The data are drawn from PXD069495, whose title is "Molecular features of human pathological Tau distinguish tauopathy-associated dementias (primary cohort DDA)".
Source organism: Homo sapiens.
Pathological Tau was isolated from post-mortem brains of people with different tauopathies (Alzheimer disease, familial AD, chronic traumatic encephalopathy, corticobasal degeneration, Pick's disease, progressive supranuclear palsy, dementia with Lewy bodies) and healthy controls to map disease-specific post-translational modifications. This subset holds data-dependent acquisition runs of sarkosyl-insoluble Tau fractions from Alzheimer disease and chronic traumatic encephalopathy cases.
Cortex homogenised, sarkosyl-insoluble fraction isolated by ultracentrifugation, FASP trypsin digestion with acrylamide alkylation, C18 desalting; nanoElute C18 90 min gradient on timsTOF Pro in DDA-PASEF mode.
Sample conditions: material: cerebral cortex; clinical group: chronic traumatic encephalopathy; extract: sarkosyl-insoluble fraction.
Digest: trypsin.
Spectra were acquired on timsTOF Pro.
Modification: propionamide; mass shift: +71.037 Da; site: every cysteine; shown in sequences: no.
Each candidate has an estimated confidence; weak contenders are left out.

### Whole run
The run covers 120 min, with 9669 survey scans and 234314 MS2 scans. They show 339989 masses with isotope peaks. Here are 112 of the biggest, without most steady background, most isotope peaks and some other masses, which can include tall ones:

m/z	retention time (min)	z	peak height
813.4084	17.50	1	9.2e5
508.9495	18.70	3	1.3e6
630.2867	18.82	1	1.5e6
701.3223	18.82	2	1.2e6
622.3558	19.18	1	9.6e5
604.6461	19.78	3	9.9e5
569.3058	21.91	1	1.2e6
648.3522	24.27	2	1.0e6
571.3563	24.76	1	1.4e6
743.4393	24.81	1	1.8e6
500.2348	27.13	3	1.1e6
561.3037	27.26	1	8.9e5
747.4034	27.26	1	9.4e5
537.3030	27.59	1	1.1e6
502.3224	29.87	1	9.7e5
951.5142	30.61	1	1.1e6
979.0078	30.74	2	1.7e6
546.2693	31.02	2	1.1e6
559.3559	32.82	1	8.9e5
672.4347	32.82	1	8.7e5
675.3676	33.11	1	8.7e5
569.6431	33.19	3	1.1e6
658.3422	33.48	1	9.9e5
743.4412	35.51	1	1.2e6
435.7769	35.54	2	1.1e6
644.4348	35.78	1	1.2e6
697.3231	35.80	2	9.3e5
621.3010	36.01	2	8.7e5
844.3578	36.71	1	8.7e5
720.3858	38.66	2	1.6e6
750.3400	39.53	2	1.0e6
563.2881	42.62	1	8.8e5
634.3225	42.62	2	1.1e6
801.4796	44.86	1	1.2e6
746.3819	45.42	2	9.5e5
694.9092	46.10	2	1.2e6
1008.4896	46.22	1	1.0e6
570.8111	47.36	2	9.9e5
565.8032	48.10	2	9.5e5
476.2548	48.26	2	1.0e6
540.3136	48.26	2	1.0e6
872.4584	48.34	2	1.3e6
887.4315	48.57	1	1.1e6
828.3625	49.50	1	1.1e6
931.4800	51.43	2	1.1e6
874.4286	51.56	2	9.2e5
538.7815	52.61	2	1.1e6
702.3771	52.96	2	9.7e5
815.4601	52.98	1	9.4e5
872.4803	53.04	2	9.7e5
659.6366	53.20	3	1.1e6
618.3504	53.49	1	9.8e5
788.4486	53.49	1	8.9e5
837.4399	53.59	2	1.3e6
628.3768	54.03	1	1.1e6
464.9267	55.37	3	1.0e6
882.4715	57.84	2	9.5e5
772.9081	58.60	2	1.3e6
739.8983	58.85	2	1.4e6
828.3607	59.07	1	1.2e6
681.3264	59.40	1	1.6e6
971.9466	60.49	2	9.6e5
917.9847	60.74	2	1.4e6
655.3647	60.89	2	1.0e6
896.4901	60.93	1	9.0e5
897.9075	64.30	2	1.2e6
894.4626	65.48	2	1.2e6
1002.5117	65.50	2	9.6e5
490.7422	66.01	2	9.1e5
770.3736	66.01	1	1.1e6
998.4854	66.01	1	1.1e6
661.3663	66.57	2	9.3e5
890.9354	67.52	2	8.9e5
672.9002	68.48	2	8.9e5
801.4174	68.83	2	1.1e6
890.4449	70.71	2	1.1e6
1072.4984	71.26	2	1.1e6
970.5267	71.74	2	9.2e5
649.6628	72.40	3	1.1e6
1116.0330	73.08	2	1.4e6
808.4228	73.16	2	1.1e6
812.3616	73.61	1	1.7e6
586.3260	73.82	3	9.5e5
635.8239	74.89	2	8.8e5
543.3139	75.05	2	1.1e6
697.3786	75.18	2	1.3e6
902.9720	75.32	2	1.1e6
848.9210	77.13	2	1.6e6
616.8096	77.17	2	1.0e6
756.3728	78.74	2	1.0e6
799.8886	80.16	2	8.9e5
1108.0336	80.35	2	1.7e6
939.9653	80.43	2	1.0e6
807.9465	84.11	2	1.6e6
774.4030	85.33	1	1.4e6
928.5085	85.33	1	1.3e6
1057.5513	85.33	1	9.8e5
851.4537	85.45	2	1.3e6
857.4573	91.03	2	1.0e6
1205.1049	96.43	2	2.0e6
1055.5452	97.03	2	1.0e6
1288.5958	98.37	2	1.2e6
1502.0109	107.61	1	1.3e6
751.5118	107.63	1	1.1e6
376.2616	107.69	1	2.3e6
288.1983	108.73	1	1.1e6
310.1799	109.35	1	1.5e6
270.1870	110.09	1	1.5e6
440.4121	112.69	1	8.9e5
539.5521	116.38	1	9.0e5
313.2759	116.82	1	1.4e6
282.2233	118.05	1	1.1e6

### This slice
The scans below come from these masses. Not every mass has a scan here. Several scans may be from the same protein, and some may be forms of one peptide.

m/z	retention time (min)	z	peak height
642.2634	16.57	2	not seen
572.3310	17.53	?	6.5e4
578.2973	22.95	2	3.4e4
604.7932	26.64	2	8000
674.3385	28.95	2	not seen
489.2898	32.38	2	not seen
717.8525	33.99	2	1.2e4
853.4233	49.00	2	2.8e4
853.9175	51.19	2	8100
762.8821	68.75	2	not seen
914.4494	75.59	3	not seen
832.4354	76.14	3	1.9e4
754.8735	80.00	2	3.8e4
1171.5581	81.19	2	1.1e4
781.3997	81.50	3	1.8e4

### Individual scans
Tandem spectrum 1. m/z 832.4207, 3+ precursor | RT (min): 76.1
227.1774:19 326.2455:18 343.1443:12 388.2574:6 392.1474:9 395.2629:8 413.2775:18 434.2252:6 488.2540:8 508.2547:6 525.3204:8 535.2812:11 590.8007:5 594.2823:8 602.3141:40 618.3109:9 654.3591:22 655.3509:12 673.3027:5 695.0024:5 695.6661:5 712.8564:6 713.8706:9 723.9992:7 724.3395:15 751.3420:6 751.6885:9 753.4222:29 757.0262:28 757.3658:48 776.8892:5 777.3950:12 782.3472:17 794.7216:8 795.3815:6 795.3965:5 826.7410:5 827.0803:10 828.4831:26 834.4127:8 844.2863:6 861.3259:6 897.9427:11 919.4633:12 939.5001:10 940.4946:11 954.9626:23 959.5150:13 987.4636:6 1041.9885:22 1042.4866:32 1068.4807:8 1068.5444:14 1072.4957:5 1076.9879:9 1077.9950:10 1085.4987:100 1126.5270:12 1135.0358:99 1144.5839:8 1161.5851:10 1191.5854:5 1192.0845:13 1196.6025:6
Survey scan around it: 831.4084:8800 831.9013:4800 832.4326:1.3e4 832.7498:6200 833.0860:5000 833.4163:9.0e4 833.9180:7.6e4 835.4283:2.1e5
What each peak is:
* 388.2574 = y3
* 525.3204 = y4
* 654.3591 = y5
* 753.4222 = y6
* 939.5001 = y7
* 1068.5444 = y8
* 1196.6025 = y9
* 655.3509 = y10^2+
* 712.8564 = y11^2+
* 776.8892 = y12^2+
* 897.9427 = y14^2+
* 954.9626 = y15^2+
* 1041.9885 = y16^2+
* 1085.4987 = y17^2+
* 1135.0358 = y18^2+
* 757.0262 = y18^3+
* 1191.5854 = y19^2+
* 794.7216 = y19^3+
* 227.1774 = b2
* 326.2455 = b3
* 413.2775 = b4
* 1076.9879 = y17-NH3^2+
* 1126.5270 = y18-NH3^2+
* 395.2629 = b4-H2O
* 826.7410 = parent-NH3^3+
* 508.2547 = int. EHLQ
* 757.3658 = y18^3+ isotope
* 827.0803 = parent-NH3^3+ isotope
* 1042.4866 = y16^2+ isotope
* 1192.0845 = y19^2+ isotope
Assignment: ILVSCNNQQDLQEWVEHLQK
Assignment confidence: very high, 99%

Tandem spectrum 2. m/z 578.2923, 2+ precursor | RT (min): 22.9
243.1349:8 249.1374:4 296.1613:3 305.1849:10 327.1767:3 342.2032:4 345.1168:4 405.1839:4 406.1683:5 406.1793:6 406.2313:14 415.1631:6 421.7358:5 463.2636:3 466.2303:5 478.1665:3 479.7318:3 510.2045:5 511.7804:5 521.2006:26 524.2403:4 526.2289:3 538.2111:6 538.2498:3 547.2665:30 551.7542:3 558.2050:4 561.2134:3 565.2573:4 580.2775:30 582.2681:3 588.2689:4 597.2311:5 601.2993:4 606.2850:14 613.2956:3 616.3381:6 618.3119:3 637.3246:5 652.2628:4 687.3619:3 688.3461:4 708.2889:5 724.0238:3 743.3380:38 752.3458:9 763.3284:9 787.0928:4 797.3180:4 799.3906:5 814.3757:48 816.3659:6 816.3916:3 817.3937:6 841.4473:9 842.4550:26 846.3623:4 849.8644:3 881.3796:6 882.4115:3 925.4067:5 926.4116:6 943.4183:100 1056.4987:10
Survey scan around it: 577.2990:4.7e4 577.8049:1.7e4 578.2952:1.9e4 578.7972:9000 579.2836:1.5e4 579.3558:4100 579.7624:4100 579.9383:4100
What each peak is:
* 305.1849 = y3
* 406.2313 = y4
* 580.2775 = y5
* 743.3380 = y6
* 814.3757 = y7
* 943.4183 = y8
* 1056.4987 = y9
* 342.2032 = b3
* 925.4067 = y8-H2O
* 243.1349 = int. IE
* 510.2045 = int. AYCT
* 926.4116 = y8-H2O isotope
Assignment: VIEAYCTSAK
Assignment confidence: very high, 99%

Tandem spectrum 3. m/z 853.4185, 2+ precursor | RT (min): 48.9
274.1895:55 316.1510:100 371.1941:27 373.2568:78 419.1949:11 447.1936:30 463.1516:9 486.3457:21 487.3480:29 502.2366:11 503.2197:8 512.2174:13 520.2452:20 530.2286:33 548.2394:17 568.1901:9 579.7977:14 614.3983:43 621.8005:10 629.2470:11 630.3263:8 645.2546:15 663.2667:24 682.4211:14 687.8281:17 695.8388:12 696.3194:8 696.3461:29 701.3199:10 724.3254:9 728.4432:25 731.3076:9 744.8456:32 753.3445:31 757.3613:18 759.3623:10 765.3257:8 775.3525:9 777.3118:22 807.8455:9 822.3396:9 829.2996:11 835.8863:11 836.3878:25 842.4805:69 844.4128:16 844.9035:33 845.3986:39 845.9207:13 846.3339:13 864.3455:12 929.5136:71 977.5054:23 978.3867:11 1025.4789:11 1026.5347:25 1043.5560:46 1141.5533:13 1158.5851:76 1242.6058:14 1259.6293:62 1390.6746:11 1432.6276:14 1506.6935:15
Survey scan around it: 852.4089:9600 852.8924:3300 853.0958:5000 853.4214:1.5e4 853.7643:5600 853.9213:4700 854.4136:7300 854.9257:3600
What each peak is:
* 274.1895 = y2
* 373.2568 = y3
* 486.3457 = y4
* 614.3983 = y5
* 728.4432 = y6
* 842.4805 = y7
* 929.5136 = y8
* 1043.5560 = y9
* 1158.5851 = y10
* 579.7977 = y10^2+
* 1259.6293 = y11
* 630.3263 = y11^2+
* 1390.6746 = y12
* 695.8388 = y12^2+
* 753.3445 = y13^2+
* 316.1510 = b3
* 447.1936 = b4
* 548.2394 = b5
* 663.2667 = b6
* 777.3118 = b7
* 864.3455 = b8
* 978.3867 = b9
* 1432.6276 = b13
* 1026.5347 = y9-NH3
* 1141.5533 = y10-NH3
* 1242.6058 = y11-NH3
* 621.8005 = y11-NH3^2+
* 744.8456 = y13-NH3^2+
* 530.2286 = b5-H2O
* 645.2546 = b6-H2O
* 846.3339 = b8-H2O
* 419.1949 = a4
* 520.2452 = a5
* 844.4128 = parent-H2O^2+
* 844.9035 = parent-NH3^2+
* 463.1516 = int. DMTD
* 845.3986 = parent-NH3^2+ isotope
Assignment: SLDMTDNSNNQLVVR
Assignment confidence: very high, 99%

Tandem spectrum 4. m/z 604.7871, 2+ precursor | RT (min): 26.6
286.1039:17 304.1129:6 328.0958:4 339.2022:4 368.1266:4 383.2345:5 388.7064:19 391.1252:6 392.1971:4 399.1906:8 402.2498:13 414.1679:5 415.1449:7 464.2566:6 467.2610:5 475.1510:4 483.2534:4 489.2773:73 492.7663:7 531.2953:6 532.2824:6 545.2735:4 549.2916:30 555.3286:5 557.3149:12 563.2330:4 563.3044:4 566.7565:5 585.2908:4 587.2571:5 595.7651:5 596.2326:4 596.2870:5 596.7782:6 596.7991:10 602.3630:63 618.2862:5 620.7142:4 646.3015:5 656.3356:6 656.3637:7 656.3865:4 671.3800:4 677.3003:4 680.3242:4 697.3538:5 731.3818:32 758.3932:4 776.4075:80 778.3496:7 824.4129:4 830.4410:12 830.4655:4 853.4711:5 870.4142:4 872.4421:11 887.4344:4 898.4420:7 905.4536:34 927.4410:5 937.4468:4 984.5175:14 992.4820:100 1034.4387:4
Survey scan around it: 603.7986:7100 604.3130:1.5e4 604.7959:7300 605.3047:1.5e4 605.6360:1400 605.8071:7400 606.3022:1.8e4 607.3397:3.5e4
What each peak is:
* 402.2498 = y3
* 489.2773 = y4
* 602.3630 = y5
* 776.4075 = y6
* 388.7064 = y6^2+
* 905.4536 = y7
* 992.4820 = y8
* 304.1129 = b3
* 1034.4387 = b9
* 758.3932 = y6-H2O
* 887.4344 = y7-H2O
* 286.1039 = b3-H2O
* 415.1449 = b4-H2O
* 391.1252 = int. SEC
Assignment: SESECLSNIR
Assignment confidence: very high, 99%

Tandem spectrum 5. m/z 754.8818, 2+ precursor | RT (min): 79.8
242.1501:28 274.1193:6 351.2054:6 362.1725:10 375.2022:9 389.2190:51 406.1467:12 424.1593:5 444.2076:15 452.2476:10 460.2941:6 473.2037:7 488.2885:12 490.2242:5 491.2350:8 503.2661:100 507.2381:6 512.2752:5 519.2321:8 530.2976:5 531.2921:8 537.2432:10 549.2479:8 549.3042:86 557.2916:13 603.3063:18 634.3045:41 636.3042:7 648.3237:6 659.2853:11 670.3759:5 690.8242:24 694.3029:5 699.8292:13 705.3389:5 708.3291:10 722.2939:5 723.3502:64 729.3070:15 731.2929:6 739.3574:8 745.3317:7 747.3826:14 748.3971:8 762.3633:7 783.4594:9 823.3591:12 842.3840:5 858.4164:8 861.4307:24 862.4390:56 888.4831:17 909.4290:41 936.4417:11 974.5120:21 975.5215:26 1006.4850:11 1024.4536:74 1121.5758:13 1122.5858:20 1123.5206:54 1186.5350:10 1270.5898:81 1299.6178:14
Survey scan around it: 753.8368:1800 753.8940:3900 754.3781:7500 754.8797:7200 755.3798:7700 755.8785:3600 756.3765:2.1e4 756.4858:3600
What each peak is:
* 503.2661 = y4
* 634.3045 = y5
* 747.3826 = y6
* 861.4307 = y7
* 974.5120 = y8
* 1121.5758 = y9
* 705.3389 = y12^2+
* 648.3237 = b6
* 762.3633 = b7
* 1006.4850 = b9
* 745.3317 = b7-NH3
* 858.4164 = b8-NH3
* 375.2022 = int. FLN
* 488.2885 = int. FLNL
* 549.2479 = int. CFLN
* 975.5215 = y8 isotope
Assignment: VGGCFLNLMPQMK
Assignment confidence: very high, 99%

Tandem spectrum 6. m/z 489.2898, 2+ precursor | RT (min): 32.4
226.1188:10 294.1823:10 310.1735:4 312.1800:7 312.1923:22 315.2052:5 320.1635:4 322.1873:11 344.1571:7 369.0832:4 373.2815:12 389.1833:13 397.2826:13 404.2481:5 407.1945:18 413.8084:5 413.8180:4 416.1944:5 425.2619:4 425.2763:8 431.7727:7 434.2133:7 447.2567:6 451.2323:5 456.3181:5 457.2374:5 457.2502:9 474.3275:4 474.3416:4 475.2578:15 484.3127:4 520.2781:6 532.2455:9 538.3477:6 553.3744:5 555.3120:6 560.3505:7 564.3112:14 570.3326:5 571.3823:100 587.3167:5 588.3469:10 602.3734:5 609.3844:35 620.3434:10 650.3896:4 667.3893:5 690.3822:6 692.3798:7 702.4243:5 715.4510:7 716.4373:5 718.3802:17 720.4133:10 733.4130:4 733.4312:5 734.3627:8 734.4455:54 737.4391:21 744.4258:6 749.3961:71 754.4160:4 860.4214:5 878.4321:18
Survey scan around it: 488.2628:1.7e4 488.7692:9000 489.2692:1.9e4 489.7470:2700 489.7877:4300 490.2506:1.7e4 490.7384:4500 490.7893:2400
What each peak is:
* 373.2815 = y3
* 474.3275 = y4
* 571.3823 = y5
* 734.4455 = y6
* 431.7727 = y7^2+
* 407.1945 = b3
* 718.3802 = b6
* 456.3181 = y4-H2O
* 553.3744 = y5-H2O
* 716.4373 = y6-H2O
* 226.1188 = b2-H2O
* 389.1833 = b3-H2O
* 690.3822 = a6
* 294.1823 = int. PTL-H2O
* 312.1923 = int. PTL
* 425.2763 = int. PTLL
* 475.2578 = int. YPTL
Assignment: DKYPTLLK
Assignment confidence: very high, 99%

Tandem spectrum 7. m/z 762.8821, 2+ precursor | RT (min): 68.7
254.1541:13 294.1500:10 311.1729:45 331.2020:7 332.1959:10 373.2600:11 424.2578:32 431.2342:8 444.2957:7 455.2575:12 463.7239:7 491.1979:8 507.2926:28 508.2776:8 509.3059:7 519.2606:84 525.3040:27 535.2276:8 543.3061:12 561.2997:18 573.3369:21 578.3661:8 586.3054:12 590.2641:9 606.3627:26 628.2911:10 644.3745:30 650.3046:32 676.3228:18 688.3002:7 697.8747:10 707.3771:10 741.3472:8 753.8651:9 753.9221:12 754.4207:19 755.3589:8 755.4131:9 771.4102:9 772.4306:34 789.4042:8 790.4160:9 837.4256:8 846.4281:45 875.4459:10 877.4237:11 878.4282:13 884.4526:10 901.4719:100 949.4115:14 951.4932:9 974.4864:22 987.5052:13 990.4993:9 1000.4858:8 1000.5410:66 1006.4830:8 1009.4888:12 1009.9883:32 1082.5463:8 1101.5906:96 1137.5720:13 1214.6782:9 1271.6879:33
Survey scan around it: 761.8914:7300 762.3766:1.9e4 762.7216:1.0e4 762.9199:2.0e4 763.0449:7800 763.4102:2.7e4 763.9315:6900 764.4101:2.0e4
Relative to scan 5, the neutral mass is about 16.00 Da heavier. Recurring here: scan 5's b9. Moved by the same mass: that scan's y4 to 519.2606, y5 to 650.3046, y7 to 877.4237, y8 to 990.4993, y9 to 1137.5720.
What each peak is:
* 294.1500 = y2
* 519.2606 = y4
* 650.3046 = y5
* 877.4237 = y7
* 990.4993 = y8
* 1137.5720 = y9
* 535.2276 = b5
* 875.4459 = b8
* 1006.4830 = b9
* 455.2575 = y4-CH4SO
* 676.3228 = y11-NH3^2+
* 753.8651 = parent-H2O^2+
Assignment: VGGCFLNLMPQM(ox)K
Assignment confidence: very high, 99%

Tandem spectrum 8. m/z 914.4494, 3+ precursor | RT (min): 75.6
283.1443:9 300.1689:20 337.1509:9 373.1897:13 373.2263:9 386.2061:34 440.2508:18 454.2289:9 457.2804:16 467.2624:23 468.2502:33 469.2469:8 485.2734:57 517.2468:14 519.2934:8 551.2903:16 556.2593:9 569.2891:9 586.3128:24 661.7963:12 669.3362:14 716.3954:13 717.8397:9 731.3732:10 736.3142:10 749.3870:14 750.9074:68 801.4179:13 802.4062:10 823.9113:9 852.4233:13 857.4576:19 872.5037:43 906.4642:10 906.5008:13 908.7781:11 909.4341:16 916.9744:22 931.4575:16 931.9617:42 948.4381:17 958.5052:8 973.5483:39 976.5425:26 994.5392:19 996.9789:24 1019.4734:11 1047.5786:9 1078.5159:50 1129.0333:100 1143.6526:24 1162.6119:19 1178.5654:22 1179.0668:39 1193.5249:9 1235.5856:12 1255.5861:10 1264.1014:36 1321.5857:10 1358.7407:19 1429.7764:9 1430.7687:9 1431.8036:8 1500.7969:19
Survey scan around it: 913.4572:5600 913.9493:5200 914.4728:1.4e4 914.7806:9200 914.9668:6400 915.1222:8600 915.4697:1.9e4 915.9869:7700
What each peak is:
* 948.4381 = y8
* 1019.4734 = y9
* 1193.5249 = y10
* 1321.5857 = y11
* 717.8397 = y12^2+
* 823.9113 = y14^2+
* 931.4575 = y16^2+
* 996.9789 = y17^2+
* 1078.5159 = y18^2+
* 1129.0333 = y19^2+
* 1178.5654 = y20^2+
* 1235.5856 = y21^2+
* 1264.1014 = y22^2+
* 386.2061 = b4
* 485.2734 = b5
* 586.3128 = b6
* 749.3870 = b7
* 1255.5861 = y22-NH3^2+
* 467.2624 = b5-H2O
* 468.2502 = b5-NH3
* 569.2891 = b6-NH3
* 731.3732 = b7-H2O
* 457.2804 = a5
* 908.7781 = parent-NH3^3+
* 1179.0668 = y20^2+ isotope
Assignment: TLGNVTYMSQVLIQCAGSEEKNER
Assignment confidence: very high, 99%

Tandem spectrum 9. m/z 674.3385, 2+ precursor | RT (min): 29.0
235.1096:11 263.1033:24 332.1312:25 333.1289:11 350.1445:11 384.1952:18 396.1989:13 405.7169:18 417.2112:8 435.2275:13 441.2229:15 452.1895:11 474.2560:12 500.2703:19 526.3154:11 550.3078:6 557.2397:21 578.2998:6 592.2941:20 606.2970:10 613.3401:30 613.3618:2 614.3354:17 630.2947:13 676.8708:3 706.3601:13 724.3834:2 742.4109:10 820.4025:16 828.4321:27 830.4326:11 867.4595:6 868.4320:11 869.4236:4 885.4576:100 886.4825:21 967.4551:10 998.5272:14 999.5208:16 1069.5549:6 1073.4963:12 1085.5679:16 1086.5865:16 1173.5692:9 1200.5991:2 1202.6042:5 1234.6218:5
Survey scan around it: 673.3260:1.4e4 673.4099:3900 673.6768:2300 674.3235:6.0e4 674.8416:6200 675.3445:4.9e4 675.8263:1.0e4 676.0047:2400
What each peak is:
* 526.3154 = y4
* 613.3401 = y5
* 828.4321 = y7
* 885.4576 = y8
* 998.5272 = y9
* 1085.5679 = y10
* 1200.5991 = y11
* 263.1033 = b2
* 1173.5692 = b11
* 396.1989 = y3-NH3
* 724.3834 = y6-NH3
* 405.7169 = y7-H2O^2+
* 867.4595 = y8-H2O
* 868.4320 = y8-NH3
* 592.2941 = y11-NH3^2+
* 235.1096 = a2
Assignment: FDSLGSQSLHTR
Assignment confidence: very high, 99%

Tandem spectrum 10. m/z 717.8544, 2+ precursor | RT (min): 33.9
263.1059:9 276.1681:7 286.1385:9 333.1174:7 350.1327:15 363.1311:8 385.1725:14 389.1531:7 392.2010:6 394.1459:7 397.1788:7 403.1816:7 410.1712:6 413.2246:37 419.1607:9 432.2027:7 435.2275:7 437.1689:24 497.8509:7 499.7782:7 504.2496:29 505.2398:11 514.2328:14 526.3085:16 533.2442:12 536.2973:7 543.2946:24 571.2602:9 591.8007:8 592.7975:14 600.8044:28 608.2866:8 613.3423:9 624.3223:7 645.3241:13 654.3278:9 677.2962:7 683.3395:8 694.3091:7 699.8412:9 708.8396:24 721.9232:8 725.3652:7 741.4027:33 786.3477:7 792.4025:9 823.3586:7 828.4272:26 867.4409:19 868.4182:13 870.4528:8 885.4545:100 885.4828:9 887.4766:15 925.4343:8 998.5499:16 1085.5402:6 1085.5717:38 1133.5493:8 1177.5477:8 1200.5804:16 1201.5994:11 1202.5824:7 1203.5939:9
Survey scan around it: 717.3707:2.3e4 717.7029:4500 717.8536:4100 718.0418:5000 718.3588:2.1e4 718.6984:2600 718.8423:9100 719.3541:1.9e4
Against scan 9, the neutral mass is about 87.03 Da heavier. The peaks in common include that scan's y4, y5, y7, y8, y9, y10 and y11. Shifted by that mass: that scan's b2 to 350.1327 (b3 here).
What each peak is:
* 276.1681 = y2
* 413.2246 = y3
* 526.3085 = y4
* 613.3423 = y5
* 741.4027 = y6
* 828.4272 = y7
* 885.4545 = y8
* 998.5499 = y9
* 499.7782 = y9^2+
* 1085.5717 = y10
* 543.2946 = y10^2+
* 1200.5804 = y11
* 600.8044 = y11^2+
* 350.1327 = b3
* 437.1689 = b4
* 694.3091 = b7
* 867.4409 = y8-H2O
* 868.4182 = y8-NH3
* 591.8007 = y11-H2O^2+
* 419.1607 = b4-H2O
* 571.2602 = b11-H2O^2+
* 708.8396 = parent-H2O^2+
* 263.1059 = int. FD
Assignment: SFDSLGSQSLHTR
Assignment confidence: very high, 99%

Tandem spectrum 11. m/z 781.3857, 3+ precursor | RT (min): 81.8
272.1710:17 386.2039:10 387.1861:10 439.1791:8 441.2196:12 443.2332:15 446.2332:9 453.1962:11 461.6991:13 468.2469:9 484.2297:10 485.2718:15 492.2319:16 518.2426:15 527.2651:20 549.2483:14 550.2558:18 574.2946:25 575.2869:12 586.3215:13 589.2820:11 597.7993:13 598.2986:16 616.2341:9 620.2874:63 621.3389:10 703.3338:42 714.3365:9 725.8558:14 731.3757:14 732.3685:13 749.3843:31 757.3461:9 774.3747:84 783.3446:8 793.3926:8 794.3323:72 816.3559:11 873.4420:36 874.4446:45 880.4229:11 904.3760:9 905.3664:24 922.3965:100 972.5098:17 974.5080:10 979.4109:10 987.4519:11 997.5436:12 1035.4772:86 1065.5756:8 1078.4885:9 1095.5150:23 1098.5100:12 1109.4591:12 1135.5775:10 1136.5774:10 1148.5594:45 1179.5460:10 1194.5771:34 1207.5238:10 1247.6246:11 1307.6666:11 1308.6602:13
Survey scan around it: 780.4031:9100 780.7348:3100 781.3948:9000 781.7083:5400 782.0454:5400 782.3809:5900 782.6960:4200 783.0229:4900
Against scan 8, the neutral mass is about 399.19 Da lighter. Shared peaks include that scan's b4, b5, b6 and b7. Moved by the same mass, divided by the ion's charge: that scan's y8 to 549.2483 (y5 here), y9 to 620.2874 (y6 here), y10 to 794.3323 (y7 here), y11 to 922.3965 (y8 here), y12^2+ to 518.2426 (y9^2+ here).
What each peak is:
* 492.2319 = y4
* 549.2483 = y5
* 620.2874 = y6
* 794.3323 = y7
* 922.3965 = y8
* 461.6991 = y8^2+
* 1035.4772 = y9
* 518.2426 = y9^2+
* 1148.5594 = y10
* 1247.6246 = y11
* 386.2039 = b4
* 485.2718 = b5
* 586.3215 = b6
* 749.3843 = b7
* 880.4229 = b8
* 1095.5150 = b10
* 1194.5771 = b11
* 1307.6666 = b12
* 387.1861 = y3-H2O
* 904.3760 = y8-H2O
* 905.3664 = y8-NH3
* 468.2469 = b5-NH3
* 731.3757 = b7-H2O
* 1078.4885 = b10-NH3
* 1308.6602 = b12 isotope
Assignment: TLGNVTYMSQVLIQCAGSEEK
Assignment confidence: very high, 99%
Probable co-eluting peptide: SLDWNAEYEVYVVAENQQGK (3+), giving y5 574.2946, y6 703.3338, y7 774.3747, b7 816.3559, y8 873.4420, y9 972.5098, b8 979.4109, y10 1135.5775, b10 1207.5238

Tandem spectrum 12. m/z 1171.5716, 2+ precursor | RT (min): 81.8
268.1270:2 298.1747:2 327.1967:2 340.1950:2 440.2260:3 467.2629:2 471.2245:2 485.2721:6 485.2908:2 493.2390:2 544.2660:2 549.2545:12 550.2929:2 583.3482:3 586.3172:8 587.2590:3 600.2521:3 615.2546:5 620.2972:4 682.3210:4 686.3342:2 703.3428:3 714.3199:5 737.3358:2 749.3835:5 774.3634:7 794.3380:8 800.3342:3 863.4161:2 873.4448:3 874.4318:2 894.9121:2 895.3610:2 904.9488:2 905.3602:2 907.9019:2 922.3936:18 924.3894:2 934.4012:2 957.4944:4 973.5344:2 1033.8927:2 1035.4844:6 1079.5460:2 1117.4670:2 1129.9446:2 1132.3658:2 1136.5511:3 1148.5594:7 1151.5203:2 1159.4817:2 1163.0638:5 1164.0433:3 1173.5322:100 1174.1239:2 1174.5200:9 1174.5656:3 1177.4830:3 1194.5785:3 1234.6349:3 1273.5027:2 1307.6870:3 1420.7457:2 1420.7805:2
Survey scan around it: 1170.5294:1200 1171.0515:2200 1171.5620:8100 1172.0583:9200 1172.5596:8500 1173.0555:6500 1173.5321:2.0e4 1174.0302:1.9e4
Same neutral mass as scan 11, in a different charge state and at about the same time. Recurring here: scan 11's b11, b12, y5, y6, y7, y8, y9 and y10.
What each peak is:
* 549.2545 = y5
* 620.2972 = y6
* 794.3380 = y7
* 922.3936 = y8
* 1035.4844 = y9
* 1148.5594 = y10
* 485.2721 = b5
* 586.3172 = b6
* 749.3835 = b7
* 1194.5785 = b11
* 1307.6870 = b12
* 1420.7457 = b13
* 905.3602 = y8-NH3
* 467.2629 = b5-H2O
* 1163.0638 = parent-NH3^2+
Assignment: TLGNVTYMSQVLIQCAGSEEK
Assignment confidence: high, 90%

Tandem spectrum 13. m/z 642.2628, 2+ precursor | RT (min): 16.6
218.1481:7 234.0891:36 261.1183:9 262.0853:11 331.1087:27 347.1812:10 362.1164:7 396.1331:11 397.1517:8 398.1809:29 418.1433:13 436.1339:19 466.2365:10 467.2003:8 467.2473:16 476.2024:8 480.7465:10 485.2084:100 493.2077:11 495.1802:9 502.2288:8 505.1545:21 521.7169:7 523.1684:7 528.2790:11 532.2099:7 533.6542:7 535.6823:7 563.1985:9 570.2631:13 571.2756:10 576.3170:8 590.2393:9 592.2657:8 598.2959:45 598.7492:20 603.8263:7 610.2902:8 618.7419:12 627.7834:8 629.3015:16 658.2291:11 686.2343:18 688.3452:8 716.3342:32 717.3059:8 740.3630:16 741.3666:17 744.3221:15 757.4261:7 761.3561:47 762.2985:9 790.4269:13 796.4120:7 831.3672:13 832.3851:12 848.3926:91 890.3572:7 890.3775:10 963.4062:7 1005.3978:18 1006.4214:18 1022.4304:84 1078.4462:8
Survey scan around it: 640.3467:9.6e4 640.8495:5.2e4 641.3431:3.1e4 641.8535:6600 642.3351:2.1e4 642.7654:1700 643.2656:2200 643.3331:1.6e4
What each peak is:
* 261.1183 = y2
* 398.1809 = y3
* 485.2084 = y4
* 598.2959 = y5
* 761.3561 = y6
* 848.3926 = y7
* 1022.4304 = y8
* 598.7492 = y9^2+
* 262.0853 = b2
* 436.1339 = b3
* 523.1684 = b4
* 686.2343 = b5
* 467.2003 = y4-H2O
* 744.3221 = y6-NH3
* 831.3672 = y7-NH3
* 590.2393 = y9-NH3^2+
* 505.1545 = b4-H2O
* 1005.3978 = b8-H2O
* 234.0891 = a2
Assignment: SCCSYISHQN
Assignment confidence: very high, 99%

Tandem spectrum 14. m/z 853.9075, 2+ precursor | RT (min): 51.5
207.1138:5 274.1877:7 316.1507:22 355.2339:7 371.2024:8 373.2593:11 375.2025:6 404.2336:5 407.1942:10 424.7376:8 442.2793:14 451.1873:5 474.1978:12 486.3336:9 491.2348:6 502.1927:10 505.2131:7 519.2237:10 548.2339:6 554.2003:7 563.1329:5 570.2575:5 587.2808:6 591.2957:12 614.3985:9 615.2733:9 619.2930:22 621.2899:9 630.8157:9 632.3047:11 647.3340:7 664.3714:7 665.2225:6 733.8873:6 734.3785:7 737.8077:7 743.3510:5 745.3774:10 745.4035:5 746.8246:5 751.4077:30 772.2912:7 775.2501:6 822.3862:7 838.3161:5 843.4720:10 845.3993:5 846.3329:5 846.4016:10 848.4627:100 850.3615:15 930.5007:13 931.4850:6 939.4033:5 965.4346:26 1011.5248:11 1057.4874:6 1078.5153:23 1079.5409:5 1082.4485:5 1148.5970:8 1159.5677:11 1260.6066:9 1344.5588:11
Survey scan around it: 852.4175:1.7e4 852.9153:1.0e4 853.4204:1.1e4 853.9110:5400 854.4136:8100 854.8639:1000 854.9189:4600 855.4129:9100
Compared with scan 3, the neutral mass is about 0.98 Da heavier. Shared peaks include scan 3's b3, b5, y2, y3, y4 and y5. Shifted by that mass, divided by the ion's charge: scan 3's y7 to 843.4720, y8 to 930.5007, y10 to 1159.5677, y11 to 1260.6066, y11^2+ to 630.8157.
What each peak is:
* 274.1877 = y2
* 373.2593 = y3
* 486.3336 = y4
* 614.3985 = y5
* 843.4720 = y7
* 930.5007 = y8
* 1159.5677 = y10
* 1260.6066 = y11
* 630.8157 = y11^2+
* 316.1507 = b3
* 548.2339 = b5
* 846.3329 = b8-H2O
* 845.3993 = parent-NH3^2+
Assignment: SLDMTDNSNN(deam)QLVVR
Assignment confidence: moderate, 70%
Competing matches: SLDMTDNSN(deam)NQLVVR (very low, 25%)

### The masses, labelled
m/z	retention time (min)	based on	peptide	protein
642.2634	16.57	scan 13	SCCSYISHQN	ARHGEF7
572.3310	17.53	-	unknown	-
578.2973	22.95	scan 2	VIEAYCTSAK	ARHGEF7
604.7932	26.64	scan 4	SESECLSNIR	ARHGEF7
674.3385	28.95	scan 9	FDSLGSQSLHTR	ARHGEF7
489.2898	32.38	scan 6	DKYPTLLK	ARHGEF7
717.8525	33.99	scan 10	SFDSLGSQSLHTR	ARHGEF7
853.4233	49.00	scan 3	SLDMTDNSNNQLVVR	ARHGEF7
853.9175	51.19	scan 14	SLDMTDNSNN(deam)QLVVR (site uncertain)	ARHGEF7
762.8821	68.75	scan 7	VGGCFLNLMPQM(ox)K	ARHGEF7
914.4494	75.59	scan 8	TLGNVTYMSQVLIQCAGSEEKNER	ARHGEF7
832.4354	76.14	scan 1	ILVSCNNQQDLQEWVEHLQK	ARHGEF7
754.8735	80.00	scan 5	VGGCFLNLMPQMK	ARHGEF7
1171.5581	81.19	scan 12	TLGNVTYMSQVLIQCAGSEEK	ARHGEF7
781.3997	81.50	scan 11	TLGNVTYMSQVLIQCAGSEEK	ARHGEF7

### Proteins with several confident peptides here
- Scans 1, 2, 3, 4, 5, 6, 7, 8, 9, 10, 11, 12, 13 and 14: 11 peptides of Rho guanine nucleotide exchange factor 7 (ARHGEF7, Q14155). These scans cover residues 62-71, 153-165, 176-190, 346-358, 411-418, 476-499, 556-575, 716-725 and 794-803 of its 803 residues.